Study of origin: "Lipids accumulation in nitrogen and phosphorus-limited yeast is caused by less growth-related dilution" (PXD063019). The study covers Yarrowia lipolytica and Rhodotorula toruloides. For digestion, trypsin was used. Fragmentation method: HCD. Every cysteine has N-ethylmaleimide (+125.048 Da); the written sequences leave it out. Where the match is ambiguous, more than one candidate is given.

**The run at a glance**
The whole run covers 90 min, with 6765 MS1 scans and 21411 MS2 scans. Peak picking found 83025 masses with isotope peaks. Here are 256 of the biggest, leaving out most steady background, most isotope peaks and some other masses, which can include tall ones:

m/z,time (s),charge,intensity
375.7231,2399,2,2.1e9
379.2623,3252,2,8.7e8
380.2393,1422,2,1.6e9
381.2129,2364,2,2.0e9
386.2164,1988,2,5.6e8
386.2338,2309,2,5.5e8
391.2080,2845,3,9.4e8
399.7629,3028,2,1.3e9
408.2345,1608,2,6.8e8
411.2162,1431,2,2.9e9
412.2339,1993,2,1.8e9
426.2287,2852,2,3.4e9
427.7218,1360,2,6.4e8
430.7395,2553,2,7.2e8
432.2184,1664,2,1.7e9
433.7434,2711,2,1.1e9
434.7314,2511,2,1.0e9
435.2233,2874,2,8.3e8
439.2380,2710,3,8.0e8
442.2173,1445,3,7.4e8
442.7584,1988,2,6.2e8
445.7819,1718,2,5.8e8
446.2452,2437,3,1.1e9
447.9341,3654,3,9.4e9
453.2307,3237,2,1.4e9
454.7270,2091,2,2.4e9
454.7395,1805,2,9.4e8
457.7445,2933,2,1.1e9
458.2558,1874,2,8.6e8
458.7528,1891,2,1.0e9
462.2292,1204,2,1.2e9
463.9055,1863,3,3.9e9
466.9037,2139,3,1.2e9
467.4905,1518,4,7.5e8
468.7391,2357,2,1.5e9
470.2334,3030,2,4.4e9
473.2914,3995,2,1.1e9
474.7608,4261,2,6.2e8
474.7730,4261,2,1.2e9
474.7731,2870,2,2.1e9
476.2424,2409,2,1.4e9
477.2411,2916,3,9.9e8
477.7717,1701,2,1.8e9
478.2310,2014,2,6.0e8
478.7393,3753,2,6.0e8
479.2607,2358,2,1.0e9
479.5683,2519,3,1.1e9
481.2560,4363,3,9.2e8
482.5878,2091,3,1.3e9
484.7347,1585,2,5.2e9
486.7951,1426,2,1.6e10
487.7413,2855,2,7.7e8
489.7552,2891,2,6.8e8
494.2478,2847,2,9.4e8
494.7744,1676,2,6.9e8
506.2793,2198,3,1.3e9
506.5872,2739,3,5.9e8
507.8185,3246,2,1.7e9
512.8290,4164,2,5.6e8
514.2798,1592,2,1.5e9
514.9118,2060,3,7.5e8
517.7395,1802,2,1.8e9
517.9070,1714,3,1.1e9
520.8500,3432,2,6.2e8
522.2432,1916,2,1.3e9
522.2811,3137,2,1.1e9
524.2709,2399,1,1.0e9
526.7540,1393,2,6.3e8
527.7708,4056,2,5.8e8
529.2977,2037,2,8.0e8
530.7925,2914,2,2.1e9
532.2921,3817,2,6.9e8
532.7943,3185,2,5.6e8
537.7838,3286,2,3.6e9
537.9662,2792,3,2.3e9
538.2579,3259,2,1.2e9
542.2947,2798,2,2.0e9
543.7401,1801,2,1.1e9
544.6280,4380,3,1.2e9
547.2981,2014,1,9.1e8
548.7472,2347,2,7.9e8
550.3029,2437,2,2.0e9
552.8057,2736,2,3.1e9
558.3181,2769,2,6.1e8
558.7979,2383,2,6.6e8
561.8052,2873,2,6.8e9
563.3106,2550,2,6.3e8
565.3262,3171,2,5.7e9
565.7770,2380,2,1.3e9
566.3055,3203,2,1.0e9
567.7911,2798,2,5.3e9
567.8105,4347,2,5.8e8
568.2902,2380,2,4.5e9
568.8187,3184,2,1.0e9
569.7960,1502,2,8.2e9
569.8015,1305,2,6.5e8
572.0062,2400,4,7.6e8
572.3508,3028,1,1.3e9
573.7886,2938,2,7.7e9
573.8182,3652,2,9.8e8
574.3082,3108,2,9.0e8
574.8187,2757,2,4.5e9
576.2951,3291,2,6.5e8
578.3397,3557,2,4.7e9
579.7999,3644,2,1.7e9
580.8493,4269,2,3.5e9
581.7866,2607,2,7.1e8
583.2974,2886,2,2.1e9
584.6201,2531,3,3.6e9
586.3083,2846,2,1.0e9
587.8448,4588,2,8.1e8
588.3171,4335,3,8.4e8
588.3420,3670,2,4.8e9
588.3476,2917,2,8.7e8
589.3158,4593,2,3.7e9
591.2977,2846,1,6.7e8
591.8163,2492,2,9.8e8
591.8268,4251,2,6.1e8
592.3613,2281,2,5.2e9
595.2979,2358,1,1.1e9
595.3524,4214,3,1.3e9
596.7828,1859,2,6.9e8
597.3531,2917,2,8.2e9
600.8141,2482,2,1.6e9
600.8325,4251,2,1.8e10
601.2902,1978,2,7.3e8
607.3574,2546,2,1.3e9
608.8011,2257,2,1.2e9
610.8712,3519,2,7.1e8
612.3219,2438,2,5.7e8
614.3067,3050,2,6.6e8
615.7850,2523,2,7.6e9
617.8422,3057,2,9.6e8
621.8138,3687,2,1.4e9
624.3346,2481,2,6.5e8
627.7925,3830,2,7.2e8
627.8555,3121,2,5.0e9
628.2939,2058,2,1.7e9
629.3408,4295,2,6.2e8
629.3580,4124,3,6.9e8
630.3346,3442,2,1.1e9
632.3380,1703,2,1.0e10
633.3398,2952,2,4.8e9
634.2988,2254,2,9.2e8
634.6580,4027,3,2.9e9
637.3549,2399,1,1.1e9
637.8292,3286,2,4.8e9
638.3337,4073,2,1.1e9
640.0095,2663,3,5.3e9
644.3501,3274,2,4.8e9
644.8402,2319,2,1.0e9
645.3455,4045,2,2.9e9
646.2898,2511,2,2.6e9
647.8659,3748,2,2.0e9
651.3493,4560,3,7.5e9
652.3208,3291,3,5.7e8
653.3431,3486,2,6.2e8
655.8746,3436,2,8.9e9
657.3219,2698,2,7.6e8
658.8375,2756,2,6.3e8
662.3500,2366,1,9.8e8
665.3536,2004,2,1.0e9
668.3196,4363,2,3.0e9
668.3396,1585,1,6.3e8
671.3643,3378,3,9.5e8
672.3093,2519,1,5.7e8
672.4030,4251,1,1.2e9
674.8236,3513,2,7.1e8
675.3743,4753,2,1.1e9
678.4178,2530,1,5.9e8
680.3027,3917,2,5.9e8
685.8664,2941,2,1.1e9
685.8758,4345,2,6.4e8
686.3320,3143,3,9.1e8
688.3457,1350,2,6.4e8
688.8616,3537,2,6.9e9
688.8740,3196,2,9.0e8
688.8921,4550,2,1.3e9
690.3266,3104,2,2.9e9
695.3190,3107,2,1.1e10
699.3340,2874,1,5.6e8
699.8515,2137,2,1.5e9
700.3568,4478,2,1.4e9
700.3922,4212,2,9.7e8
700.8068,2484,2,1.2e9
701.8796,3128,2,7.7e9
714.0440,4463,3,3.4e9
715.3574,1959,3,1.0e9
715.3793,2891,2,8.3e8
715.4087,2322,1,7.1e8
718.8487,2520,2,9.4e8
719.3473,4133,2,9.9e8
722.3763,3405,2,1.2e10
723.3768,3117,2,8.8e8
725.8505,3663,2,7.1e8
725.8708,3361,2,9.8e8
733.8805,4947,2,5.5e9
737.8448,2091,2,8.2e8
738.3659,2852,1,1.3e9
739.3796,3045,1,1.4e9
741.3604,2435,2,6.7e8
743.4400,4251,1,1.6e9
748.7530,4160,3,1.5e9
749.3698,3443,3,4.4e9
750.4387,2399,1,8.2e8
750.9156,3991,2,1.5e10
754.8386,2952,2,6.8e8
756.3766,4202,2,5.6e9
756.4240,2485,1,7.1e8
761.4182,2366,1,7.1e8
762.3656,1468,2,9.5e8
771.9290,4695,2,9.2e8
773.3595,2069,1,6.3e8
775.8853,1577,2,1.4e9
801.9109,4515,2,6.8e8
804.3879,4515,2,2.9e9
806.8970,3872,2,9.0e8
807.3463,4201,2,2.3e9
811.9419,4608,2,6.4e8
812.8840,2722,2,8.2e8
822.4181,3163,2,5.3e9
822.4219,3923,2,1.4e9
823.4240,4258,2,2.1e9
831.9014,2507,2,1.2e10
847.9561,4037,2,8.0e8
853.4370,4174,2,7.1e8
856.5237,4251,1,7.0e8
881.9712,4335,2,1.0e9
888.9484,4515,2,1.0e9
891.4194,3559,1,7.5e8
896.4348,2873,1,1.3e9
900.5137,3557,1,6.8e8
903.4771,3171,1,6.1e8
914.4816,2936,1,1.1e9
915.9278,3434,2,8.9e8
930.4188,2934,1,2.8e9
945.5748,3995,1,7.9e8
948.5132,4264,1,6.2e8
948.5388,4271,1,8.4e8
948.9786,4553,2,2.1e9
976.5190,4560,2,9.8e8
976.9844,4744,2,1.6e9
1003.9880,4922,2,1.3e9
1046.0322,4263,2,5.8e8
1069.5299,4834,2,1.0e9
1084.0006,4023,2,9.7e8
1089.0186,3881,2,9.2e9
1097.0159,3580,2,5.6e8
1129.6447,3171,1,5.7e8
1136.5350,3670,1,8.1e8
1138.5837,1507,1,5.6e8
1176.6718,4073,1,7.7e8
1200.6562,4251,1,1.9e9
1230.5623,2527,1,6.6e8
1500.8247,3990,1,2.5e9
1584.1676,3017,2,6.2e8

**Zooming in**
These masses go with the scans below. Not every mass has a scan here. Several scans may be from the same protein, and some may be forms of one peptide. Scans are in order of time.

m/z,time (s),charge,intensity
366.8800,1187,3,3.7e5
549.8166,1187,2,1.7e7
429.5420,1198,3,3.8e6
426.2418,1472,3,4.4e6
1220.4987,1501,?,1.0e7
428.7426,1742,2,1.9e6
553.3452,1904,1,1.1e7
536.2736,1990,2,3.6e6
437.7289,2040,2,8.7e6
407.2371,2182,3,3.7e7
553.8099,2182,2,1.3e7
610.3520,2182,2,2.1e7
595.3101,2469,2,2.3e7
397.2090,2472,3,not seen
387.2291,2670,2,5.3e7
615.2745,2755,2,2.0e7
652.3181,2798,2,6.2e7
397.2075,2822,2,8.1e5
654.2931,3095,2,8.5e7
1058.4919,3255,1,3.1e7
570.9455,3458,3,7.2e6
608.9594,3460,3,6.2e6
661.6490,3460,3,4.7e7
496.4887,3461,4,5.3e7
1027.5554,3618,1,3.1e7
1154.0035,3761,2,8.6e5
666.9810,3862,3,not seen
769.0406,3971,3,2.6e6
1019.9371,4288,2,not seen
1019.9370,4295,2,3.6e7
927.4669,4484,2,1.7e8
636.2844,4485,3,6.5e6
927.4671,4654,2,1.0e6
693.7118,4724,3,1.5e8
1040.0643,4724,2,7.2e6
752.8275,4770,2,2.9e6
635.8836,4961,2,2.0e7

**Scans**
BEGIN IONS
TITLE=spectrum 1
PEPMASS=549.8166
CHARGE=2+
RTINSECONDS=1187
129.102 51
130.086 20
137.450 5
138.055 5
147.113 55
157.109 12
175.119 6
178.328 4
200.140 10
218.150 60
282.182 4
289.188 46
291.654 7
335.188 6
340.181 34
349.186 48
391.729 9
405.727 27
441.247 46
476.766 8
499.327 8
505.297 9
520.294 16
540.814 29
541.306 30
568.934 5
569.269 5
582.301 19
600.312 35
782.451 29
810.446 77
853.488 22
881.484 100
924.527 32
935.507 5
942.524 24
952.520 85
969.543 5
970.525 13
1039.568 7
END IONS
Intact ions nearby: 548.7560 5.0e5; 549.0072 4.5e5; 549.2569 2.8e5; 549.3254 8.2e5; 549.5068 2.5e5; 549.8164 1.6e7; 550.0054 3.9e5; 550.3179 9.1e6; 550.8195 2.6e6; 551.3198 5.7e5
Peak identities:
147.113,y1 +K
218.150,y2 +A
289.188,y3 +A
499.327,y5 +PI
942.524,y10
600.312,b6
349.186,b7 2+ +P
810.446,b8 +I
405.727,b8 2+
881.484,b9 +A
441.247,b9 2+
952.520,b10 +A
476.766,b10 2+
129.102,y1-H2O
130.086,y1-NH3
200.140,y2-H2O
582.301,b6-H2O
291.654,b6-H2O 2+
340.181,b7-H2O 2+
782.451,a8
853.488,a9
924.527,a10
540.814,precursor-H2O 2+
541.306,precursor-NH3 2+
282.182,int(PIA)
Potential peptides:
  RPSATSPIAAK, probability 99%
From: Nuclear export factor (FGENESH: predicted gene_11.218, A0A0K3CRS4)

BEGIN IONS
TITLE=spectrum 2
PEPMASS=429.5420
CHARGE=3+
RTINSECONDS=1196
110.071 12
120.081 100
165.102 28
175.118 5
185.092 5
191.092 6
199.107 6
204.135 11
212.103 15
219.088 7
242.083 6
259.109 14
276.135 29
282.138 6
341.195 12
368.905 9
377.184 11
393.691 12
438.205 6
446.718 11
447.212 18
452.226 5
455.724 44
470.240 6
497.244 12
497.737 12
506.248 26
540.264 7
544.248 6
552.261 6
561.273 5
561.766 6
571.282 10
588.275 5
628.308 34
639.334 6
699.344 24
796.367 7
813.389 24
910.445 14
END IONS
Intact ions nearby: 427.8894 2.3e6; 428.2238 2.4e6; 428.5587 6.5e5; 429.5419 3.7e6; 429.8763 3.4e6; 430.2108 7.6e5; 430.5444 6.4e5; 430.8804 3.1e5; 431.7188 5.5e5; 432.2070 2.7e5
Peak identities:
204.135,y2 +GK
341.195,y3 +H
470.240,y4 +E
571.282,y5 +T
628.308,y6 +G
699.344,y7 +A
813.389,y8 +N
910.445,y9 +P
455.724,y9 2+
506.248,y10 2+ +T
276.135,b2 +FQ
377.184,b3 +T
588.275,b5 +PN
452.226,y4-H2O
796.367,y8-NH3
446.718,y9-H2O 2+
447.212,y9-NH3 2+
497.244,y10-H2O 2+
497.737,y10-NH3 2+
561.273,y11-H2O 2+
561.766,y11-NH3 2+
259.109,b2-NH3
199.107,int(TP)
212.103,int(PN)
110.071,imm H
120.081,imm F
Potential peptides:
  FQTPNAGTEHGK, probability 99%
From: Catalase (RHTO0S_01e07162g, A0A061AE22)

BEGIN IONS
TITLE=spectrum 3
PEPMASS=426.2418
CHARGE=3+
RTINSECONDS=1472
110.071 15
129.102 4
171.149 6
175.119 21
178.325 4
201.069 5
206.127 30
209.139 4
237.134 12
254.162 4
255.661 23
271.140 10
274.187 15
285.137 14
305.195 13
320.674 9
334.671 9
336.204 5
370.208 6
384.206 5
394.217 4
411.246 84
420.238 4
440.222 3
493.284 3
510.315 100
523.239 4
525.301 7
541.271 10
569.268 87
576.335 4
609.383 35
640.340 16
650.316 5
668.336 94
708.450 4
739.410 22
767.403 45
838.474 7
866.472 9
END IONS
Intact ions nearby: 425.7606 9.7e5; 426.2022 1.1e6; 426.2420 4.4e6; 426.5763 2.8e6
Peak identities:
175.119,y1 +R
274.187,y2 +V
411.246,y3 +H
206.127,y3 2+
510.315,y4 +V
255.661,y4 2+
609.383,y5 +V
305.195,y5 2+
708.450,y6 +V
254.162,b2 +PR
440.222,b4 +EG
569.268,b5 +E
285.137,b5 2+
668.336,b6 +V
334.671,b6 2+
767.403,b7 +V
384.206,b7 2+
866.472,b8 +V
394.217,y3-NH3
493.284,y4-NH3
237.134,b2-NH3
541.271,a5
640.340,a6
739.410,a7
838.474,a8
420.238,precursor-H2O 3+
336.204,int(VVH)
110.071,imm H
Potential peptides:
  PREGEVVVHVR, probability 99%
From: L-arabinitol 4-dehydrogenase (FGENESH: predicted gene_3.207, A0A0K3CBI3)

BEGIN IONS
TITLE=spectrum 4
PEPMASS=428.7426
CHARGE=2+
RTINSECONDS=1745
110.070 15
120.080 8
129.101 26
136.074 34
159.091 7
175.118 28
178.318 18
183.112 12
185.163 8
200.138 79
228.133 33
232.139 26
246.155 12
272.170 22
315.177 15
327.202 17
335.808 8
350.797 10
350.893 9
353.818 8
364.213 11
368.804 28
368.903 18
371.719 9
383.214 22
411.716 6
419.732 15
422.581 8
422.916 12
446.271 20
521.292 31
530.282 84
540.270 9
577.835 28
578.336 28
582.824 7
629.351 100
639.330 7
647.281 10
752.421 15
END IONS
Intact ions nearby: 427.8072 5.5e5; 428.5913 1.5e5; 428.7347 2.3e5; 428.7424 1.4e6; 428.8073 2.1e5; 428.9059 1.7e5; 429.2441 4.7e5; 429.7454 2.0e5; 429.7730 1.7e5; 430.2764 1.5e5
Peak identities:
175.118,y1 +R
246.155,y2 +A
383.214,y3 +H
530.282,y4 +F
629.351,y5 +V
315.177,y5 2+
371.719,y6 2+ +L
228.133,b2 +NL
327.202,b3 +V
200.138,a2
419.732,precursor-H2O 2+
110.070,imm H
120.080,imm F
Potential peptides:
  NLVFHAR, probability 99%
From: Vacuolar protein sorting-associated protein 1 (FGENESH: predicted gene_7.143, A0A0K3CH27)

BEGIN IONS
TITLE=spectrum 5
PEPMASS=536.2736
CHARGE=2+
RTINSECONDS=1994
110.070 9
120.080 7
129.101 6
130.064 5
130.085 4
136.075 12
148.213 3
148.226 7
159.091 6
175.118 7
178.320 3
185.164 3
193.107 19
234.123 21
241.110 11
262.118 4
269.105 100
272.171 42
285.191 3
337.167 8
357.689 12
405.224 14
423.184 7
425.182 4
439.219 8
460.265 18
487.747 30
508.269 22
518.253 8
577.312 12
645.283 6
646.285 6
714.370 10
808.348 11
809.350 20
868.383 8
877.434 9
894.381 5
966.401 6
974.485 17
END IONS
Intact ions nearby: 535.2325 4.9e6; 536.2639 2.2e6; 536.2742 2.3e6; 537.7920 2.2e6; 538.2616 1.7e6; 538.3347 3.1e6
Peak identities:
175.118,y1 +R
577.312,y5
714.370,y6 +H
357.689,y6 2+
877.434,y7 +Y
439.219,y7 2+
974.485,y8 +P
487.747,y8 2+
110.070,imm H
136.075,imm Y
Potential peptides:
  PPYHGMLTR, probability 99%
From: L-arabinitol 4-dehydrogenase (FGENESH: predicted gene_3.207, A0A0K3CBI3)

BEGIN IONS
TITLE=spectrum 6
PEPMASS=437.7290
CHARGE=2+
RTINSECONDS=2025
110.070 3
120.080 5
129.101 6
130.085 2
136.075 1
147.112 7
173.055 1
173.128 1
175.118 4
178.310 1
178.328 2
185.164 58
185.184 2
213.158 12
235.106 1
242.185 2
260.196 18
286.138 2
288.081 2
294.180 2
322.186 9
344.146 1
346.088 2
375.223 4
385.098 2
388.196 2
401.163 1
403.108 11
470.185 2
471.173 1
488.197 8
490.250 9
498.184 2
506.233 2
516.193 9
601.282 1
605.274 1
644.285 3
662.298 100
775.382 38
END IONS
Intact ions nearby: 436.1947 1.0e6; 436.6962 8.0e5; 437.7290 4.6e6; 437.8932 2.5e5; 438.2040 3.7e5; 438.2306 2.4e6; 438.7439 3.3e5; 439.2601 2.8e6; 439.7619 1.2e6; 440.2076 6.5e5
Peak identities:
147.112,y1 +K
260.196,y2 +L
375.223,y3 +D
490.250,y4 +D
605.274,y5 +D
662.298,y6 +G
775.382,y7 +L
388.196,y7 2+
213.158,b2 +VL
129.101,y1-H2O
130.085,y1-NH3
644.285,y6-H2O
185.164,a2
242.185,a3
173.055,int(GD)
286.138,int(LGD)
288.081,int(GDD)
344.146,int(DDL)
346.088,int(DDD)
401.163,int(LGDD)
403.108,int(GDDD)
Potential peptides:
  VLGDDDLK, probability 99%
From: Eukaryotic translation initiation factor 5B (FGENESH: predicted gene_5.522, A0A0K3CIQ8)

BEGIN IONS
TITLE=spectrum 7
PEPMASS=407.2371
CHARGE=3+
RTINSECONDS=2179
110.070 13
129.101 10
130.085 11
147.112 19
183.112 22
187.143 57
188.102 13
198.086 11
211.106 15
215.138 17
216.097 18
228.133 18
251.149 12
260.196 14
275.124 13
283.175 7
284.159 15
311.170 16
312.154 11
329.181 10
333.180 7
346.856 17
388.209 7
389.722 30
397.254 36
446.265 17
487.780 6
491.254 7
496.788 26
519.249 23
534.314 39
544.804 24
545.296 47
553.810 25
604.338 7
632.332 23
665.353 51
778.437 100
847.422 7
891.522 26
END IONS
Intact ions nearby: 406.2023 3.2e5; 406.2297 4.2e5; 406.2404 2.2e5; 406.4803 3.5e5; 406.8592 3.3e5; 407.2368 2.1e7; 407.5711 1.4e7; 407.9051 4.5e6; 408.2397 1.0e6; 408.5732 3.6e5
Peak identities:
147.112,y1 +K
260.196,y2 +I
397.254,y3 +H
534.314,y4 +H
665.353,y5 +M
333.180,y5 2+
778.437,y6 +L
389.722,y6 2+
891.522,y7 +I
446.265,y7 2+
496.788,y8 2+ +T
553.810,y9 2+ +N
228.133,b2 +LN
329.181,b3 +T
129.101,y1-H2O
130.085,y1-NH3
487.780,y8-H2O 2+
544.804,y9-H2O 2+
545.296,y9-NH3 2+
211.106,b2-NH3
311.170,b3-H2O
312.154,b3-NH3
187.143,int(TI-CO)
188.102,int(NT-CO)
198.086,int(NT-H2O)
215.138,int(TI)
216.097,int(NT)
251.149,int(HI)
275.124,int(HH)
388.209,int(HHI)
519.249,int(LMHH)
110.070,imm H
Potential peptides:
  LNTILMHHIK, probability 99%
From: Vacuolar protein sorting-associated protein 1 (FGENESH: predicted gene_7.143, A0A0K3CH27)

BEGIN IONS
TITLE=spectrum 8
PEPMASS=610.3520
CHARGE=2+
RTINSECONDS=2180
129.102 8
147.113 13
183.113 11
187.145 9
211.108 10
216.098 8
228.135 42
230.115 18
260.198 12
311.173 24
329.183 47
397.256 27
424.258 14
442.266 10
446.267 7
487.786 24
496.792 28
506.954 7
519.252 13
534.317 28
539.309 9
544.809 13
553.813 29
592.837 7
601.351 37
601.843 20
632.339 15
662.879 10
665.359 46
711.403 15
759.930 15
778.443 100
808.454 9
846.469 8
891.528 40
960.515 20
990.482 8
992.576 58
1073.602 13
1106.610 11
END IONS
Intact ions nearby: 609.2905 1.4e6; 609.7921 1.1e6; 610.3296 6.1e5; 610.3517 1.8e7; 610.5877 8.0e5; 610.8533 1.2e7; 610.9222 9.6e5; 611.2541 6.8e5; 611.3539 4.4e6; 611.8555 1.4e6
Same neutral mass as scan 7, at another charge and at about the same time. Recurring here: scan 7's y3, y4, y5, y6, y7, y7 2+, y8 2+ and y9 2+.
Peak identities:
147.113,y1 +K
260.198,y2 +I
397.256,y3 +H
534.317,y4 +H
665.359,y5 +M
778.443,y6 +L
891.528,y7 +I
446.267,y7 2+
992.576,y8 +T
496.792,y8 2+
1106.610,y9 +N
553.813,y9 2+
228.135,b2 +LN
329.183,b3 +T
442.266,b4 +I
960.515,b8
1073.602,b9 +I
129.102,y1-H2O
487.786,y8-H2O 2+
544.809,y9-H2O 2+
211.108,b2-NH3
311.173,b3-H2O
424.258,b4-H2O
601.351,precursor-H2O 2+
601.843,precursor-NH3 2+
216.098,int(NT)
519.252,int(LMHH)
Potential peptides:
  LNTILMHHIK, probability 99%
From: Vacuolar protein sorting-associated protein 1 (FGENESH: predicted gene_7.143, A0A0K3CH27)

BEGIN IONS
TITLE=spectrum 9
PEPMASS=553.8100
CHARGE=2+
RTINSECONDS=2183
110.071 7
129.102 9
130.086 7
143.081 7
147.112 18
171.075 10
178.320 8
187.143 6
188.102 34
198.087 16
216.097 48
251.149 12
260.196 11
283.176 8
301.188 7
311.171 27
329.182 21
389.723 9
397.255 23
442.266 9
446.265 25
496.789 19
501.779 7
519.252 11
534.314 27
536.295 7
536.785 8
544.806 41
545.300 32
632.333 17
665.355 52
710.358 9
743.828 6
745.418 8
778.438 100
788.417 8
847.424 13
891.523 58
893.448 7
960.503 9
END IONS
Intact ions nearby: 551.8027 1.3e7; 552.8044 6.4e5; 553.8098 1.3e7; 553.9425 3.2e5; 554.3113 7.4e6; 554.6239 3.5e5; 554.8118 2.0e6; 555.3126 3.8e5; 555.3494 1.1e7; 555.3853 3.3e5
Relative to scan 8, this peptide measures about 113.08 Da lighter. The two peak together, so the shorter may have broken off the longer in the ion source. Shared peaks include scan 8's y2, y3, y4, y5, y6, y7, y7 2+ and y8 2+. Shifted by that mass: scan 8's b3 to 216.097 (b2 here), b4 to 329.182 (b3 here), b8 to 847.424 (b7 here), b9 to 960.503 (b8 here).
Peak identities:
147.112,y1 +K
260.196,y2 +I
397.255,y3 +H
534.314,y4 +H
665.355,y5 +M
778.438,y6 +L
389.723,y6 2+
891.523,y7 +I
446.265,y7 2+
496.789,y8 2+ +T
216.097,b2 +NT
329.182,b3 +I
442.266,b4 +L
710.358,b6 +MH
847.424,b7 +H
960.503,b8 +I
129.102,y1-H2O
130.086,y1-NH3
198.087,b2-H2O
311.171,b3-H2O
188.102,a2
301.188,a3
544.806,precursor-H2O 2+
545.300,precursor-NH3 2+
251.149,int(HI)
519.252,int(LMHH)
110.071,imm H
Potential peptides:
  NTILMHHIK, probability 99%
From: Vacuolar protein sorting-associated protein 1 (FGENESH: predicted gene_7.143, A0A0K3CH27)

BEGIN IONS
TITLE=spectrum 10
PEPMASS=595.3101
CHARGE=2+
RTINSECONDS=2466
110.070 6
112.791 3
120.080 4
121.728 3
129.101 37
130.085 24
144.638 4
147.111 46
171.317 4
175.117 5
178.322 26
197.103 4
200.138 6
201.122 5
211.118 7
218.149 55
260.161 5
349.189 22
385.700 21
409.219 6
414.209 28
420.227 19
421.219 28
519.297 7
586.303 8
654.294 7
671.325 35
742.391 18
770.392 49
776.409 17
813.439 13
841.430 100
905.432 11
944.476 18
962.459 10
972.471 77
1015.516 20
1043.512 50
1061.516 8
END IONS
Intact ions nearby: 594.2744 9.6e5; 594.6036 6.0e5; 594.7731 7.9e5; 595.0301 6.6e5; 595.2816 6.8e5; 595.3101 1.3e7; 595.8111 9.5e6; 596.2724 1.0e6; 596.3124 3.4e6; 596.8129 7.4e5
Peak identities:
147.111,y1 +K
218.149,y2 +A
349.189,y3 +M
420.227,y4 +A
519.297,y5 +V
776.409,y7 +WA
414.209,b4
671.325,b6 +WA
770.392,b7 +V
385.700,b7 2+
841.430,b8 +A
421.219,b8 2+
972.471,b9 +M
1043.512,b10 +A
129.101,y1-H2O
130.085,y1-NH3
200.138,y2-H2O
201.122,y2-NH3
211.118,b2-NH3
654.294,b6-NH3
813.439,a8
944.476,a9
1015.516,a10
586.303,precursor-H2O 2+
Potential peptides:
  ARADWAVAMAK, probability 99%
From: FAD-binding domain-containing protein (AAT19DRAFT_10338, A0A2T0A0D9)

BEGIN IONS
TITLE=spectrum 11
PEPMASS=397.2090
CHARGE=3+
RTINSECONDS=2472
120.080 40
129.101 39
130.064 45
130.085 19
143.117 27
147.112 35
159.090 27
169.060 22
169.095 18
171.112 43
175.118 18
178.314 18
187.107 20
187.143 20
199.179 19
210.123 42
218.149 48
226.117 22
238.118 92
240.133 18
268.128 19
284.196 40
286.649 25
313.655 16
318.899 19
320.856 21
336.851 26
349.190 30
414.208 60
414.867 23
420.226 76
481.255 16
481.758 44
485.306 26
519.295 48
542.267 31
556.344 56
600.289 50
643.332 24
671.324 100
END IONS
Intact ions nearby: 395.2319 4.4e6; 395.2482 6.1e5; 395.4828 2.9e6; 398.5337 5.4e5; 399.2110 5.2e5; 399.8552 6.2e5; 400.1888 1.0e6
Same neutral mass as scan 10, in a different charge state and at about the same time. Recurring here: that scan's b4, b6, y1, y2, y3, y4 and y5.
Peak identities:
147.112,y1 +K
218.149,y2 +A
349.190,y3 +M
420.226,y4 +A
519.295,y5 +V
414.208,b4
600.289,b5 +W
671.324,b6 +A
129.101,y1-H2O
130.085,y1-NH3
643.332,a6
159.090,imm W
Potential peptides:
  ARADWAVAMAK, probability 99%
From: FAD-binding domain-containing protein (AAT19DRAFT_10338, A0A2T0A0D9)

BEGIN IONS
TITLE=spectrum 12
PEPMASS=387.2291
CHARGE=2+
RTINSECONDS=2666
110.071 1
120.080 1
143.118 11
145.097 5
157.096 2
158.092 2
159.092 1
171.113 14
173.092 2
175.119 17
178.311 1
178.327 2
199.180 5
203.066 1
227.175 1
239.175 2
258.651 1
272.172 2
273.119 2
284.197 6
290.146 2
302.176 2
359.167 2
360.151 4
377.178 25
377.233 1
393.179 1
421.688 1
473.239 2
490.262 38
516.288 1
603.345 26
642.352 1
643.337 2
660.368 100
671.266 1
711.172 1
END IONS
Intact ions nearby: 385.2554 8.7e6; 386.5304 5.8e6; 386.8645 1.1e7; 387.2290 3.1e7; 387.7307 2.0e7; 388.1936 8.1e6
Peak identities:
175.119,y1 +R
377.178,y3 +DS
490.262,y4 +L
603.345,y5 +I
302.176,y5 2+
660.368,y6 +G
171.113,b2 +LG
284.197,b3 +I
158.092,y1-NH3
359.167,y3-H2O
360.151,y3-NH3
473.239,y4-NH3
642.352,y6-H2O
643.337,y6-NH3
143.118,a2
199.180,int(IL-CO)
203.066,int(DS)
227.175,int(IL)
Potential peptides:
  LGILDSR, probability 35%
  LGLLDSR, probability 35%
  LGILSDR, probability 30%
From: a variant or close relative of RNA methyltransferase (FGENESH: predicted gene_10.210, A0A0K3CLD8), if the peptide is right

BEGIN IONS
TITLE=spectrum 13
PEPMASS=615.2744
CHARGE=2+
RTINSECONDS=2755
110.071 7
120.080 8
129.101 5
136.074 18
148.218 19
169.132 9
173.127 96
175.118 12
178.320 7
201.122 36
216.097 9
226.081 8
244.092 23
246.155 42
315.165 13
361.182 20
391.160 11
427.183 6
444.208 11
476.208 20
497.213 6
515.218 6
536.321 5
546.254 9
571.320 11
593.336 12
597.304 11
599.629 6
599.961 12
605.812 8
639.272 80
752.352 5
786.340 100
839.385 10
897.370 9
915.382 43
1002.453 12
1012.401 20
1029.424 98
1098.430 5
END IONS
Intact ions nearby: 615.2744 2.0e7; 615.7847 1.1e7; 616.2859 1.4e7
Peak identities:
175.118,y1 +R
246.155,y2 +A
361.182,y3 +D
476.208,y4 +D
639.272,y5 +Y
786.340,y6 +F
915.382,y7 +E
1029.424,y8 +N
515.218,y8 2+
201.122,b2 +SL
315.165,b3 +N
444.208,b4 +E
897.370,y7-H2O
1012.401,y8-NH3
427.183,b4-NH3
173.127,a2
216.097,int(NE-CO)
226.081,int(NE-H2O)
244.092,int(NE)
391.160,int(NEF)
120.080,imm F
136.074,imm Y
Potential peptides:
  SLNEFYDDAR, probability 99%
From: Nuclear export factor (FGENESH: predicted gene_11.218, A0A0K3CRS4)

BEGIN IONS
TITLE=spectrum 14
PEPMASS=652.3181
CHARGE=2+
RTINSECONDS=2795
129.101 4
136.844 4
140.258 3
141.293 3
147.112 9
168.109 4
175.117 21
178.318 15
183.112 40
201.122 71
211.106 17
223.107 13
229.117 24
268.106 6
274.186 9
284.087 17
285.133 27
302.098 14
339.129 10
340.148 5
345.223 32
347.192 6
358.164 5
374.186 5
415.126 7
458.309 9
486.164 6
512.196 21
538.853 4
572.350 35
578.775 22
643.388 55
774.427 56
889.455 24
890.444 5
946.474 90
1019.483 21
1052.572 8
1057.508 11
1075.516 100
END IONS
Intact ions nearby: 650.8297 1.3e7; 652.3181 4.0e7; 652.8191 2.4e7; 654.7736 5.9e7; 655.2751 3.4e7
Peak identities:
175.117,y1 +R
274.186,y2 +V
345.223,y3 +A
458.309,y4 +I
572.350,y5 +N
643.388,y6 +A
774.427,y7 +M
889.455,y8 +D
946.474,y9 +G
1075.516,y10 +E
229.117,b2 +EV
358.164,b3 +E
1057.508,y10-H2O
211.106,b2-H2O
340.148,b3-H2O
512.196,b5-H2O
201.122,a2
284.087,int(EGD-H2O)
302.098,int(EGD)
Potential peptides:
  EVEGDMANIAVR, probability 99%
From: WD40-repeat-containing domain protein (FGENESH: predicted gene_6.165, A0A0K3CFP0)

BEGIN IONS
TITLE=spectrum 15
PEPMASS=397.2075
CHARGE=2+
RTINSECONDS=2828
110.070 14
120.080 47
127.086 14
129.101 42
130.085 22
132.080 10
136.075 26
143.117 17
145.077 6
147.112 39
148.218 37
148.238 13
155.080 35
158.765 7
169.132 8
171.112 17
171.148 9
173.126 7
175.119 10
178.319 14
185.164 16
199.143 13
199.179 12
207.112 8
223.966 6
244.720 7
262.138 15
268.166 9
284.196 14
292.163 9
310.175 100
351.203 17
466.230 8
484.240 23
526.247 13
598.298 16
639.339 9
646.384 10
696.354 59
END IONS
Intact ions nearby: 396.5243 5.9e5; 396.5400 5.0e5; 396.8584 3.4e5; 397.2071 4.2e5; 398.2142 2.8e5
Peak identities:
147.112,y1 +K
310.175,y2 +Y
526.247,y4 +TD
639.339,y5 +I
696.354,y6 +G
155.080,b2 +PG
268.166,b3 +I
484.240,b5 +TD
129.101,y1-H2O
130.085,y1-NH3
292.163,y2-H2O
351.203,b4-H2O
466.230,b5-H2O
127.086,a2
143.117,int(GI-CO)
171.112,int(GI)
136.075,imm Y
Potential peptides:
  PGITDYK, probability 98%
From: Catalase (RHTO0S_01e07162g, A0A061AE22)

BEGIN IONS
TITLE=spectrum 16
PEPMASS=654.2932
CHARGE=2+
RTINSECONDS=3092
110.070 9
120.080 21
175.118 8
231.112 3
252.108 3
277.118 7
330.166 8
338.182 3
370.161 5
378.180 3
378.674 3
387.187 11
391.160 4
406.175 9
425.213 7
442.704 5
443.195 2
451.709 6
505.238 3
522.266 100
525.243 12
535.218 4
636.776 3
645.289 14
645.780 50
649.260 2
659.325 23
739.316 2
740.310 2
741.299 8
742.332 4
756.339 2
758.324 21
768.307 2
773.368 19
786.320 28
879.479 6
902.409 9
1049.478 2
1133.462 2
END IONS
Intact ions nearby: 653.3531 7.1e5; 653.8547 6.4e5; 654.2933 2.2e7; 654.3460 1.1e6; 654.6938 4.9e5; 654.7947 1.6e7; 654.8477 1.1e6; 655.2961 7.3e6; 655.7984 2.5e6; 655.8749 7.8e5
Peak identities:
175.118,y1 +R
338.182,y2 +Y
425.213,y3 +S
522.266,y4 +P
659.325,y5 +H
330.166,y5 2+
773.368,y6 +N
387.187,y6 2+
902.409,y7 +E
451.709,y7 2+
1049.478,y8 +F
525.243,y8 2+
406.175,b3 +[Gln->pyro-Glu]-QFF
535.218,b4 +E
649.260,b5 +N
786.320,b6 +H
1133.462,b9 +PSY
505.238,y4-NH3
756.339,y6-NH3
378.674,y6-NH3 2+
442.704,y7-H2O 2+
443.195,y7-NH3 2+
768.307,b6-H2O
231.112,a2
378.180,a3
758.324,a6
645.289,precursor-H2O 2+
645.780,precursor-NH3 2+
252.108,int(NH)
277.118,int(FE)
391.160,int(FEN)
110.070,imm H
120.080,imm F
Potential peptides:
  [Gln->pyro-Glu]-QFFENHPSYR, probability 99%
From: Vacuolar protein sorting-associated protein 1 (FGENESH: predicted gene_7.143, A0A0K3CH27)

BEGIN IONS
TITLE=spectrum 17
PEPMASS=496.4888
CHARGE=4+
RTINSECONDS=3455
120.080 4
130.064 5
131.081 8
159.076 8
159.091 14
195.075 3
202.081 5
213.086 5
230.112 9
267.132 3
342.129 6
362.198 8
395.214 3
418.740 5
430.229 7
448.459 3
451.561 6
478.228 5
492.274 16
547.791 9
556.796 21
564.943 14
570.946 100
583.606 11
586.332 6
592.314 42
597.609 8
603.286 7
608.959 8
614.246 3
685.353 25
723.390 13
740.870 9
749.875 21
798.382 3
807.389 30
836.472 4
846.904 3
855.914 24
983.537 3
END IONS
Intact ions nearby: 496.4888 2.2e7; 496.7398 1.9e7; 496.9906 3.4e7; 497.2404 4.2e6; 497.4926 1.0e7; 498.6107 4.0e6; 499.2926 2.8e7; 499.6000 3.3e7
Peak identities:
430.229,y4
586.332,y5 +R
723.390,y6 +H
362.198,y6 2+
836.472,y7 +L
418.740,y7 2+
983.537,y8 +F
492.274,y8 2+
556.796,y9 2+ +E
592.314,y10 2+ +A
395.214,y10 3+
685.353,y11 2+ +W
749.875,y12 2+ +E
807.389,y13 2+ +D
855.914,y14 2+ +P
570.946,y14 3+
608.959,y15 3+ +N
159.076,b2 +AS
614.246,b6
547.791,y9-H2O 2+
740.870,y12-H2O 2+
798.382,y13-H2O 2+
846.904,y14-H2O 2+
131.081,a2
202.081,int(SN)
213.086,int(PD)
342.129,int(PDE)
120.080,imm F
159.091,imm W
Potential peptides:
  ASNPDEWAEFLHRPGEK, probability 99%
From: Vacuolar protein sorting-associated protein 1 (FGENESH: predicted gene_7.143, A0A0K3CH27)

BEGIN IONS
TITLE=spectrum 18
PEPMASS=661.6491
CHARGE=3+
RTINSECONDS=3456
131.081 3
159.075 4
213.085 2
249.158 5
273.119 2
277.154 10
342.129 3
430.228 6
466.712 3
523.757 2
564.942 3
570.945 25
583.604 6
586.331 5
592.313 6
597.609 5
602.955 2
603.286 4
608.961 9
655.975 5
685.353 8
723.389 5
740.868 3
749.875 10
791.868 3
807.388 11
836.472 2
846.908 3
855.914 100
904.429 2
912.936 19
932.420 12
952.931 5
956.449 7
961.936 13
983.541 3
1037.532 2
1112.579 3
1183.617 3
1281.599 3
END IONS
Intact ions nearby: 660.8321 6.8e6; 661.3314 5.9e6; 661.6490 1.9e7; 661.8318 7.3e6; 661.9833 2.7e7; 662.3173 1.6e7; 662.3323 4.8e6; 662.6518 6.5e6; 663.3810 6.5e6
Same neutral mass as scan 17, in a different charge state and at about the same time. The peaks in common include that scan's y8, y10 2+, y11 2+, y12 2+, y13 2+, y14 2+, y14 3+ and y15 3+.
Peak identities:
430.228,y4
586.331,y5 +R
723.389,y6 +H
836.472,y7 +L
983.541,y8 +F
1112.579,y9 +E
1183.617,y10 +A
592.313,y10 2+
685.353,y11 2+ +W
749.875,y12 2+ +E
807.388,y13 2+ +D
855.914,y14 2+ +P
570.945,y14 3+
912.936,y15 2+ +N
608.961,y15 3+
956.449,y16 2+ +S
159.075,b2 +AS
273.119,b3 +N
740.868,y12-H2O 2+
846.908,y14-H2O 2+
904.429,y15-NH3 2+
131.081,a2
655.975,precursor-NH3 3+
213.085,int(PD)
342.129,int(PDE)
Potential peptides:
  ASNPDEWAEFLHRPGEK, probability 99%
From: Vacuolar protein sorting-associated protein 1 (FGENESH: predicted gene_7.143, A0A0K3CH27)

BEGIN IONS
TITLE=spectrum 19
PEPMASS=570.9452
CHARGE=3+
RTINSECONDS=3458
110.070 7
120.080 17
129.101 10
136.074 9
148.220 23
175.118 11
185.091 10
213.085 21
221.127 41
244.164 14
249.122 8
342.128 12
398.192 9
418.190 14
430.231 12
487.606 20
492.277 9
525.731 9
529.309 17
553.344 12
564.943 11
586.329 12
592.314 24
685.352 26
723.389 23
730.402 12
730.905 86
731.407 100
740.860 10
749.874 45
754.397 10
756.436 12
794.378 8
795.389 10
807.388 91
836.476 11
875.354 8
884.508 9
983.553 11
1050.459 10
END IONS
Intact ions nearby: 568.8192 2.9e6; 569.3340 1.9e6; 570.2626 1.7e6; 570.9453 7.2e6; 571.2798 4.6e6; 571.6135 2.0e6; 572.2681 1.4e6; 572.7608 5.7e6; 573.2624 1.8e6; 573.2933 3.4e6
Compared with scan 18, the neutral mass is about 272.11 Da lighter. The peaks in common include that scan's y5, y6, y7, y8, y10 2+, y11 2+, y12 2+ and y13 2+.
Peak identities:
430.231,y4
586.329,y5 +R
723.389,y6 +H
836.476,y7 +L
983.553,y8 +F
492.277,y8 2+
592.314,y10 2+ +AE
685.352,y11 2+ +W
749.874,y12 2+ +E
807.388,y13 2+ +D
213.085,b2 +PD
342.128,b3 +E
875.354,b7
129.101,y1-H2O
740.860,y12-H2O 2+
185.091,a2
564.943,precursor-H2O 3+
110.070,imm H
120.080,imm F
Potential peptides:
  PDEWAEFLHRPGEK, probability 99%
From: Vacuolar protein sorting-associated protein 1 (FGENESH: predicted gene_7.143, A0A0K3CH27)

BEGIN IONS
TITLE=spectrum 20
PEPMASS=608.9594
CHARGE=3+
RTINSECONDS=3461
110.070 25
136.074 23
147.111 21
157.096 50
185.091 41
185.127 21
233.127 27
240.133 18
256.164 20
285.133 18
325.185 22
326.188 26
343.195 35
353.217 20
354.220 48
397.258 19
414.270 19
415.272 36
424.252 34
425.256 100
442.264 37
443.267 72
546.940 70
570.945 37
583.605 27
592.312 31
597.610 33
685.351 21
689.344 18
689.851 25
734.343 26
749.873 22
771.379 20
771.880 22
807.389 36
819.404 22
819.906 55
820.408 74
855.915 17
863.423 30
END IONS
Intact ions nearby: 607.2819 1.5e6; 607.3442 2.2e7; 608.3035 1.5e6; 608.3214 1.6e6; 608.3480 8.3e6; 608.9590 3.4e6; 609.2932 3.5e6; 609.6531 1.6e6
Relative to scan 19, this peptide measures about 114.04 Da heavier. The peaks in common include that scan's y10 2+, y11 2+, y12 2+ and y13 2+.
Peak identities:
147.111,y1 +K
592.312,y10 2+
685.351,y11 2+ +W
749.873,y12 2+ +E
807.389,y13 2+ +D
855.915,y14 2+ +P
570.945,y14 3+
110.070,imm H
Potential peptides:
  NPDEWAEFLHRPGEK, probability 90%
From: Vacuolar protein sorting-associated protein 1 (FGENESH: predicted gene_7.143, A0A0K3CH27)

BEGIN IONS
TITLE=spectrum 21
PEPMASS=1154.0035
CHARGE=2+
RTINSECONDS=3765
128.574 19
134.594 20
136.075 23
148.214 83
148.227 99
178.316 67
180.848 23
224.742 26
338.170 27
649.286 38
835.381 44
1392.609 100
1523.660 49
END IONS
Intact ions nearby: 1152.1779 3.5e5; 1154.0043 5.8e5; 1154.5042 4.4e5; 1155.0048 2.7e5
Peak identities:
649.286,y6
835.381,y7 +W
1392.609,y13
1523.660,y14 +M
338.170,a3
136.075,imm Y
Potential peptides:
  TTYM[Oxidation]SALMGNTGEVWANDSSR, probability 60%
From: Nucleolar protein 2 (FGENESH: predicted gene_17.93, A0A0K3CP38), if the peptide is right

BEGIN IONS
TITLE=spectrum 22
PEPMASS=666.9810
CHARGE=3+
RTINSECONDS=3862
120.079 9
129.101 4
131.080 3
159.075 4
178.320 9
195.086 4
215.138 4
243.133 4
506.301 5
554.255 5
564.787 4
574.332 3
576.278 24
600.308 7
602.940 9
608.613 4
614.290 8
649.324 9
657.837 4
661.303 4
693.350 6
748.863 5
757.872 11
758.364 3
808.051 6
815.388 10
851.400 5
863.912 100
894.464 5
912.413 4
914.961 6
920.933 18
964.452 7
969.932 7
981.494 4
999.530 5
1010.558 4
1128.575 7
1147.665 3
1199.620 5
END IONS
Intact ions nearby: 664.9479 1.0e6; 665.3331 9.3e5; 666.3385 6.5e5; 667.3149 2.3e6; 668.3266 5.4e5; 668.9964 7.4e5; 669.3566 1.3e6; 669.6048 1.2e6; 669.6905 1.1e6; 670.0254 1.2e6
Peak identities:
999.530,y8
1128.575,y9 +E
564.787,y9 2+
1199.620,y10 +A
600.308,y10 2+
693.350,y11 2+ +W
757.872,y12 2+ +E
815.388,y13 2+ +D
863.912,y14 2+ +P
576.278,y14 3+
920.933,y15 2+ +N
614.290,y15 3+
964.452,y16 2+ +S
159.075,b2 +AS
129.101,y1-H2O
748.863,y12-H2O 2+
912.413,y15-NH3 2+
131.080,a2
661.303,precursor-NH3 3+
120.079,imm F
Potential peptides:
  ASNPDEWAEFLHRP[Oxidation]GEK, probability 45%
  ASNPDEWAEFLH[Oxidation]RPGEK, probability 25%
From: Vacuolar protein sorting-associated protein 1 (FGENESH: predicted gene_7.143, A0A0K3CH27), if the peptide is right

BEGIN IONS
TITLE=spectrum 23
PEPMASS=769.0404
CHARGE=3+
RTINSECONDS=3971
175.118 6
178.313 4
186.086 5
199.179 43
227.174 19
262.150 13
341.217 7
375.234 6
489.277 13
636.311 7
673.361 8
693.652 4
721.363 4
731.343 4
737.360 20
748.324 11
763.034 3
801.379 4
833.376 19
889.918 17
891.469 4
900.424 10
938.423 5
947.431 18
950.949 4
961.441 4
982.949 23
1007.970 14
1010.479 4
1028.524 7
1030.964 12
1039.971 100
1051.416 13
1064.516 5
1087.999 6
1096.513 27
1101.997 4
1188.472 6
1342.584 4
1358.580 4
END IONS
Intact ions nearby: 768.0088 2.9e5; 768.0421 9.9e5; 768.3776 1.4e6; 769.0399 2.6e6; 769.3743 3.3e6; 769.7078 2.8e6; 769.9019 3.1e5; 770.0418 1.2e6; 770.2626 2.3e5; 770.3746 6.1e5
Peak identities: -
Potential peptides: unknown

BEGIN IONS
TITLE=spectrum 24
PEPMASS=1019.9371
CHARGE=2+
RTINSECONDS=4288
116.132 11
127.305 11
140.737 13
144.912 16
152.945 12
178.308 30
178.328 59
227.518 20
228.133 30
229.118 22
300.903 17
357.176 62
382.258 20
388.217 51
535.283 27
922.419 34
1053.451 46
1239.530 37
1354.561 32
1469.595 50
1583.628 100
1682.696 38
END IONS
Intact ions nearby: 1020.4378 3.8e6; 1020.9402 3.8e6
Peak identities:
388.217,y4
535.283,y5 +F
922.419,y8 +EEE
1053.451,y9 +M
1239.530,y10 +W
1354.561,y11 +D
1469.595,y12 +D
1583.628,y13 +N
1682.696,y14 +V
228.133,b3 +GAV
357.176,b4 +E
229.118,int(VE)
Potential peptides:
  GAVEVNDDWMEEEFGPSK, probability 99%
From: Eukaryotic translation initiation factor 5B (FGENESH: predicted gene_5.522, A0A0K3CIQ8)

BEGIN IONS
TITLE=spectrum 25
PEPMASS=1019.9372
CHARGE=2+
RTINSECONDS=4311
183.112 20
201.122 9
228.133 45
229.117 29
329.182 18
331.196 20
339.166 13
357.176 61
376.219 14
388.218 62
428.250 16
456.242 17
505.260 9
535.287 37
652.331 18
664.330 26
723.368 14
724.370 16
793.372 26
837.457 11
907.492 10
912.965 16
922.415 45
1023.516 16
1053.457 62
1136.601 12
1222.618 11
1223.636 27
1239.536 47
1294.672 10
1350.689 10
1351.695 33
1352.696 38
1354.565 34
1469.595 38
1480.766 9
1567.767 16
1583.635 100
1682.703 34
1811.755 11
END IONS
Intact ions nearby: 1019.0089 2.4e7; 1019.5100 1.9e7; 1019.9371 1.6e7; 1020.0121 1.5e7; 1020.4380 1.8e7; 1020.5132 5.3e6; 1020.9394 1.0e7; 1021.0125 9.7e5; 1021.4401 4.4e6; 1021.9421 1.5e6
The same precursor as scan 24 and at about the same time. The peaks in common include scan 24's y5, y8, y9, y10, y11, y12, y13 and y14.
Peak identities:
331.196,y3 +PSK
388.218,y4 +G
535.287,y5 +F
664.330,y6 +E
793.372,y7 +E
922.415,y8 +E
1053.457,y9 +M
1239.536,y10 +W
1354.565,y11 +D
1469.595,y12 +D
1583.635,y13 +N
1682.703,y14 +V
1811.755,y15 +E
228.133,b3 +GAV
357.176,b4 +E
456.242,b5 +V
339.166,b4-H2O
329.182,a4
428.250,a5
201.122,int(VE-CO)
229.117,int(VE)
Potential peptides:
  GAVEVNDDWMEEEFGPSK, probability 99%
From: Eukaryotic translation initiation factor 5B (FGENESH: predicted gene_5.522, A0A0K3CIQ8)
Likely co-fragmented peptide: VDIGSSQGASLDALAFEGATK, charge 2, m/z 1019.01; its peaks: y4 376.219, y5 505.260, y6 652.331, y7 723.368, y9 907.492, y14 1350.689

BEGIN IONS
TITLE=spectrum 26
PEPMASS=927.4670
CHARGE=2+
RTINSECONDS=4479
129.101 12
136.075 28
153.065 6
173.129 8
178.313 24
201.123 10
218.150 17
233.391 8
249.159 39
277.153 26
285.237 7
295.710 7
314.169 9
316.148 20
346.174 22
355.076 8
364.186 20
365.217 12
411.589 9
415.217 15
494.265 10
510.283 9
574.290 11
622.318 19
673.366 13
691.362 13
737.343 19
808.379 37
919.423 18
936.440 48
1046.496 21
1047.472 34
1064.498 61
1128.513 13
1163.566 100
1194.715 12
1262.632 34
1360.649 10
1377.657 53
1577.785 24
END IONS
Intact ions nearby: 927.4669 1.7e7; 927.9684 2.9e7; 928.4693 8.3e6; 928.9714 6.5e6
Peak identities:
218.150,y2 +AK
365.217,y3 +F
494.265,y4 +E
622.318,y5 +Q
737.343,y6 +D
808.379,y7 +A
936.440,y8 +Q
1064.498,y9 +Q
1163.566,y10 +V
1262.632,y11 +V
1377.657,y12 +D
1577.785,y14 +SL
277.153,b2 +LY
364.186,b3 +S
691.362,b6 +LDV
129.101,y1-H2O
201.123,y2-NH3
919.423,y8-NH3
1046.496,y9-H2O
1047.472,y9-NH3
346.174,b3-H2O
574.290,b5-H2O
249.159,a2
314.169,int(DVV)
316.148,int(SLD)
415.217,int(SLDV)
136.075,imm Y
Potential peptides:
  LYSLDVVQQADQEFAK, probability 99%
From: FAD-binding domain-containing protein (AAT19DRAFT_10338, A0A2T0A0D9)

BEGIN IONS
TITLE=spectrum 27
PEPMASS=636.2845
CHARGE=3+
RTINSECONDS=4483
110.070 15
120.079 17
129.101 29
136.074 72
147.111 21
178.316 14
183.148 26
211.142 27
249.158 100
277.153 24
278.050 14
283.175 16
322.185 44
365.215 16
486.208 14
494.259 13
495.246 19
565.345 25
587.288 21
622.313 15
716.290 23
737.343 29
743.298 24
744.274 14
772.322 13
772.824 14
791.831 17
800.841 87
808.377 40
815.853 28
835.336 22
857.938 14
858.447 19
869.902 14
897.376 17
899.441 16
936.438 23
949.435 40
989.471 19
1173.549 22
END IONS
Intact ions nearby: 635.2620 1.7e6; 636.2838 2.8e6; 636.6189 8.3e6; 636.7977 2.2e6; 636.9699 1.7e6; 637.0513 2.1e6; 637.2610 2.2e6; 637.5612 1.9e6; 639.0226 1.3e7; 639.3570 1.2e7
Compared with scan 26, this peptide measures about 52.91 Da heavier. Shared peaks include that scan's b2, y3, y4, y5, y6, y7 and y8. Shifted by that mass: scan 26's b6 to 744.274.
Peak identities:
147.111,y1 +K
365.215,y3 +FA
494.259,y4 +E
622.313,y5 +Q
737.343,y6 +D
808.377,y7 +A
936.438,y8 +Q
772.322,y13 2+
815.853,y14 2+ +S
897.376,y15 2+ +Y
277.153,b2 +LY
744.274,b6
129.101,y1-H2O
249.158,a2
120.079,imm F
136.074,imm Y
772.824,y13 2+ M+1
Potential peptides:
  LYSLDVVQQADQEFAK and an iron(III) ion in place of three protons (+52.911 Da), position not fixed by the fragments, probability 90%
From: FAD-binding domain-containing protein (AAT19DRAFT_10338, A0A2T0A0D9)

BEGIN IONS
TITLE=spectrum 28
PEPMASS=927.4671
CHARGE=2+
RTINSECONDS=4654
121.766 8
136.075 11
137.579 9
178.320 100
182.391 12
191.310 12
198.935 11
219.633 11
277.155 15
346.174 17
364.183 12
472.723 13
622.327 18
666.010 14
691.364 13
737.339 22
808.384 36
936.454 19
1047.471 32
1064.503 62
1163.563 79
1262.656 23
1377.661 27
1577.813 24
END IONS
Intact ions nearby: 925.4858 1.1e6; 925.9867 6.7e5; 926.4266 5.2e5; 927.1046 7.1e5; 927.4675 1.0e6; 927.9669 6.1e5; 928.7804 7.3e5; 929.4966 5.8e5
The same precursor as scan 26, but 3 min later. The peaks in common include scan 26's y5, y6, y7, y8, y9, y10, y11 and y12.
Peak identities:
622.327,y5
737.339,y6 +D
808.384,y7 +A
936.454,y8 +Q
1064.503,y9 +Q
1163.563,y10 +V
1262.656,y11 +V
1377.661,y12 +D
277.155,b2 +LY
364.183,b3 +S
691.364,b6 +LDV
1047.471,y9-NH3
346.174,b3-H2O
136.075,imm Y
Potential peptides:
  LYSLDVVQQADQEFAK, probability 99%
From: FAD-binding domain-containing protein (AAT19DRAFT_10338, A0A2T0A0D9)

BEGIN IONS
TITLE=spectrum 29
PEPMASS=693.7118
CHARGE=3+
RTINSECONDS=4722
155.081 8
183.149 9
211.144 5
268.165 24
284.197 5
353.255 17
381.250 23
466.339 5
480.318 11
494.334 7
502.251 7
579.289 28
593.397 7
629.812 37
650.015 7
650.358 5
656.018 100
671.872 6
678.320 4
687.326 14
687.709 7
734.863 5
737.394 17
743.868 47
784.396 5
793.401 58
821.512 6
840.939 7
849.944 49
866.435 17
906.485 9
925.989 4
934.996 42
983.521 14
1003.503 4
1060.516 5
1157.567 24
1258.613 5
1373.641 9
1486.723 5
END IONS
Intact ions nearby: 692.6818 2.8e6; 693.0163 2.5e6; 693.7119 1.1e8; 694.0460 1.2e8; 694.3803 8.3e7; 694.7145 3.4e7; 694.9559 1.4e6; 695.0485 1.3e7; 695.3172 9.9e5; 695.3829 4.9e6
Peak identities:
650.358,y5
737.394,y6 +S
866.435,y7 +E
1003.503,y8 +H
502.251,y8 2+
1060.516,y9 +G
1157.567,y10 +P
579.289,y10 2+
1258.613,y11 +T
629.812,y11 2+
1373.641,y12 +D
687.326,y12 2+
1486.723,y13 +I
743.868,y13 2+
793.401,y14 2+ +V
849.944,y15 2+ +L
906.485,y16 2+ +L
934.996,y17 2+ +G
983.521,y18 2+ +P
656.018,y18 3+
211.144,b2 +LP
268.165,b3 +G
381.250,b4 +L
494.334,b5 +L
593.397,b6 +V
821.512,b8 +ID
671.872,b13 2+
678.320,y12-H2O 2+
734.863,y13-H2O 2+
784.396,y14-H2O 2+
840.939,y15-H2O 2+
925.989,y17-H2O 2+
183.149,a2
353.255,a4
466.339,a5
687.709,precursor-H2O 3+
155.081,int(PG)
284.197,int(GLL)
480.318,int(PGLLV)
Potential peptides:
  LPGLLVIDTPGHESFTNLR, probability 99%
From: Eukaryotic translation initiation factor 5B (FGENESH: predicted gene_5.522, A0A0K3CIQ8)

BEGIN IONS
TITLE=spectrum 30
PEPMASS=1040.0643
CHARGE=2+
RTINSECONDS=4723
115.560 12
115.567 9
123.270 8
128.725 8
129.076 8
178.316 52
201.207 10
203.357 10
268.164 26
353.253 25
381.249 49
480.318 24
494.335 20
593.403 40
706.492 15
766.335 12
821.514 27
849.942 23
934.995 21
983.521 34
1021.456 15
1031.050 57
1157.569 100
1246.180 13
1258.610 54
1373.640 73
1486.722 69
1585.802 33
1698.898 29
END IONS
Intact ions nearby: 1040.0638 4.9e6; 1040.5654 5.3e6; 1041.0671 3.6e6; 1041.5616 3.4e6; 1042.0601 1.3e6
Same neutral mass as scan 29, in a different charge state and at about the same time. Shared peaks include that scan's b8, y10, y11, y12, y13, y15 2+, y17 2+ and y18 2+.
Peak identities:
1157.569,y10
1258.610,y11 +T
1373.640,y12 +D
1486.722,y13 +I
1585.802,y14 +V
1698.898,y15 +L
849.942,y15 2+
934.995,y17 2+ +GL
983.521,y18 2+ +P
268.164,b3 +LPG
381.249,b4 +L
494.335,b5 +L
593.403,b6 +V
706.492,b7 +I
821.514,b8 +D
353.253,a4
1031.050,precursor-H2O 2+
480.318,int(PGLLV)
Potential peptides:
  LPGLLVIDTPGHESFTNLR, probability 99%
From: Eukaryotic translation initiation factor 5B (FGENESH: predicted gene_5.522, A0A0K3CIQ8)

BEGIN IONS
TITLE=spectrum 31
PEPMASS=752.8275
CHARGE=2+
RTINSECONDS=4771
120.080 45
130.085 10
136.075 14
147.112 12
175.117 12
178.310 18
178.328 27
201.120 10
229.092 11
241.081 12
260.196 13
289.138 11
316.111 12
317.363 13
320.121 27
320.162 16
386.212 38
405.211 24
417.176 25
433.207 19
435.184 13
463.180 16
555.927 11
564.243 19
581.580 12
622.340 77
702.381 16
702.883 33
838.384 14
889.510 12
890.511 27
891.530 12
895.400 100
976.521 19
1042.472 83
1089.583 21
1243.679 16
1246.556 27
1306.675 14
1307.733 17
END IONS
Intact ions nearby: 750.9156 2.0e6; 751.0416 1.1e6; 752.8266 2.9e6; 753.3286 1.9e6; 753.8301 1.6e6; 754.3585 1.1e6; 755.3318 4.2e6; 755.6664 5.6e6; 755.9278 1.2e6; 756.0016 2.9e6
Peak identities:
175.117,y1 +R
386.212,y4 +PGG
838.384,y7 +SFW[Dioxidation]
895.400,y8 +G
1042.472,y9 +F
1246.556,y11 +GF
316.111,b3 +EEG
463.180,b4 +F
241.081,b2-H2O
435.184,a4
120.080,imm F
Potential peptides:
  EEGFFGSFW[Dioxidation]PGGR, probability 85%
From: Vacuolar protein sorting-associated protein 1 (FGENESH: predicted gene_7.143, A0A0K3CH27)

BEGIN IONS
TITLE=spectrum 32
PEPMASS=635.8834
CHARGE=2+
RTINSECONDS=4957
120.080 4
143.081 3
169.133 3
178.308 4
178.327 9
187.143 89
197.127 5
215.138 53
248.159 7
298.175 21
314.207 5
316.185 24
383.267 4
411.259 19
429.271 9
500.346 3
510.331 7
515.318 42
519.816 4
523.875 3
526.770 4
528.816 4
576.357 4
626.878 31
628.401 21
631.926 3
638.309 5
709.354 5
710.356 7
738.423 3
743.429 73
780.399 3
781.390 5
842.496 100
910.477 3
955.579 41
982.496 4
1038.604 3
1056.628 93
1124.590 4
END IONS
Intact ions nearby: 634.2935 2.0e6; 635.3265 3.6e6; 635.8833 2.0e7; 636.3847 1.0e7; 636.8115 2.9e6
Peak identities:
248.159,y2 +TK
515.318,y5 +PGL
628.401,y6 +L
743.429,y7 +D
842.496,y8 +V
955.579,y9 +L
1056.628,y10 +T
528.816,y10 2+
215.138,b2 +TL
316.185,b3 +T
429.271,b4 +L
519.816,y10-H2O 2+
576.357,y11-H2O 2+
197.127,b2-H2O
298.175,b3-H2O
411.259,b4-H2O
510.331,b5-H2O
187.143,a2
626.878,precursor-H2O 2+
314.207,int(TLV)
Potential peptides:
  TLTLVDLPGLTK, probability 99%
From: Vacuolar protein sorting-associated protein 1 (FGENESH: predicted gene_7.143, A0A0K3CH27)

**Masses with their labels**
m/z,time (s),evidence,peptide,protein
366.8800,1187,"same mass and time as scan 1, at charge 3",RPSATSPIAAK,Nuclear export factor (A0A0K3CRS4)
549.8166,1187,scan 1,RPSATSPIAAK,Nuclear export factor (A0A0K3CRS4)
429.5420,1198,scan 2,FQTPNAGTEHGK,Catalase (A0A061AE22)
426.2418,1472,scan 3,PREGEVVVHVR,L-arabinitol 4-dehydrogenase (A0A0K3CBI3)
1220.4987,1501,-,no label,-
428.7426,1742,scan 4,NLVFHAR,Vacuolar protein sorting-associated protein 1 (A0A0K3CH27)
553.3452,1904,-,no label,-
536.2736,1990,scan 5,PPYHGMLTR,L-arabinitol 4-dehydrogenase (A0A0K3CBI3)
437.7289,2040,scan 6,VLGDDDLK,Eukaryotic translation initiation factor 5B (A0A0K3CIQ8)
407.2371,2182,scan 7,LNTILMHHIK,Vacuolar protein sorting-associated protein 1 (A0A0K3CH27)
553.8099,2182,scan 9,NTILMHHIK,Vacuolar protein sorting-associated protein 1 (A0A0K3CH27)
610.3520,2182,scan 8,LNTILMHHIK,Vacuolar protein sorting-associated protein 1 (A0A0K3CH27)
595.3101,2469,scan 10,ARADWAVAMAK,FAD-binding domain-containing protein (A0A2T0A0D9)
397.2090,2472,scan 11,ARADWAVAMAK,FAD-binding domain-containing protein (A0A2T0A0D9)
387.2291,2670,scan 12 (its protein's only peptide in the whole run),LGILDSR (only a guess),"a variant or close relative of RNA methyltransferase (A0A0K3CLD8), if the peptide is right (rests on one peptide)"
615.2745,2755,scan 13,SLNEFYDDAR,Nuclear export factor (A0A0K3CRS4)
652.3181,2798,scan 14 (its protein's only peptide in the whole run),EVEGDMANIAVR,WD40-repeat-containing domain protein (A0A0K3CFP0) (rests on one peptide)
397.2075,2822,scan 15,PGITDYK,Catalase (A0A061AE22)
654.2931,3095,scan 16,[Gln->pyro-Glu]-QFFENHPSYR,Vacuolar protein sorting-associated protein 1 (A0A0K3CH27)
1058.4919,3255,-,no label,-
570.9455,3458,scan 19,PDEWAEFLHRPGEK,Vacuolar protein sorting-associated protein 1 (A0A0K3CH27)
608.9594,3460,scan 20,NPDEWAEFLHRPGEK,Vacuolar protein sorting-associated protein 1 (A0A0K3CH27)
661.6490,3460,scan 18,ASNPDEWAEFLHRPGEK,Vacuolar protein sorting-associated protein 1 (A0A0K3CH27)
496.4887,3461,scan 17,ASNPDEWAEFLHRPGEK,Vacuolar protein sorting-associated protein 1 (A0A0K3CH27)
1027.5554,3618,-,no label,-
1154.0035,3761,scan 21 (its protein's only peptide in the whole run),TTYM[Oxidation]SALMGNTGEVWANDSSR (uncertain),"Nucleolar protein 2 (A0A0K3CP38), if the peptide is right (rests on one peptide)"
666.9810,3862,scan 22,ASNPDEWAEFLHRP[Oxidation]GEK (only a guess),"Vacuolar protein sorting-associated protein 1 (A0A0K3CH27), if the peptide is right"
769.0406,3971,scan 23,no label,-
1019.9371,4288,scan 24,GAVEVNDDWMEEEFGPSK,Eukaryotic translation initiation factor 5B (A0A0K3CIQ8)
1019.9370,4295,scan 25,GAVEVNDDWMEEEFGPSK,Eukaryotic translation initiation factor 5B (A0A0K3CIQ8)
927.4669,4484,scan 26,LYSLDVVQQADQEFAK,FAD-binding domain-containing protein (A0A2T0A0D9)
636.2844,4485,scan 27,LYSLDVVQQADQEFAK + an iron(III) ion in place of three protons (+52.911 Da) (site open),FAD-binding domain-containing protein (A0A2T0A0D9)
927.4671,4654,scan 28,LYSLDVVQQADQEFAK,FAD-binding domain-containing protein (A0A2T0A0D9)
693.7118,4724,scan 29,LPGLLVIDTPGHESFTNLR,Eukaryotic translation initiation factor 5B (A0A0K3CIQ8)
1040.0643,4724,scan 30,LPGLLVIDTPGHESFTNLR,Eukaryotic translation initiation factor 5B (A0A0K3CIQ8)
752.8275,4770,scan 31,EEGFFGSFW[Dioxidation]PGGR,Vacuolar protein sorting-associated protein 1 (A0A0K3CH27)
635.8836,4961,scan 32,TLTLVDLPGLTK,Vacuolar protein sorting-associated protein 1 (A0A0K3CH27)

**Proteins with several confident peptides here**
- Scans 1 and 13: 2 peptides of Nuclear export factor (FGENESH: predicted gene_11.218, A0A0K3CRS4). These scans cover residues 422-431 and 806-816 of its 1461 residues.
- Scans 2 and 15: 2 peptides of Catalase (RHTO0S_01e07162g, A0A061AE22). These scans cover residues 454-465 and 723-729 of its 792 residues.
- Scans 3 and 5: 2 peptides of L-arabinitol 4-dehydrogenase (FGENESH: predicted gene_3.207, A0A0K3CBI3). These scans cover residues 56-66 and 150-158 of its 386 residues.
- Scans 4, 7, 8, 9, 16, 17, 18, 19, 20, 31 and 32: 9 peptides of Vacuolar protein sorting-associated protein 1 (FGENESH: predicted gene_7.143, A0A0K3CH27). These scans cover residues 96-112, 153-164, 279-288, 303-312, 568-580 and 644-650 of its 702 residues. Scan 22 may belong here too.
- Scans 6, 24, 25, 29 and 30: 3 peptides of Eukaryotic translation initiation factor 5B (FGENESH: predicted gene_5.522, A0A0K3CIQ8). These scans cover residues 159-176, 681-688 and 692-710 of its 1227 residues.
- Scans 10, 11, 26, 27 and 28: 2 peptides of FAD-binding domain-containing protein (AAT19DRAFT_10338, A0A2T0A0D9). These scans cover residues 370-380 and 423-438 of its 439 residues.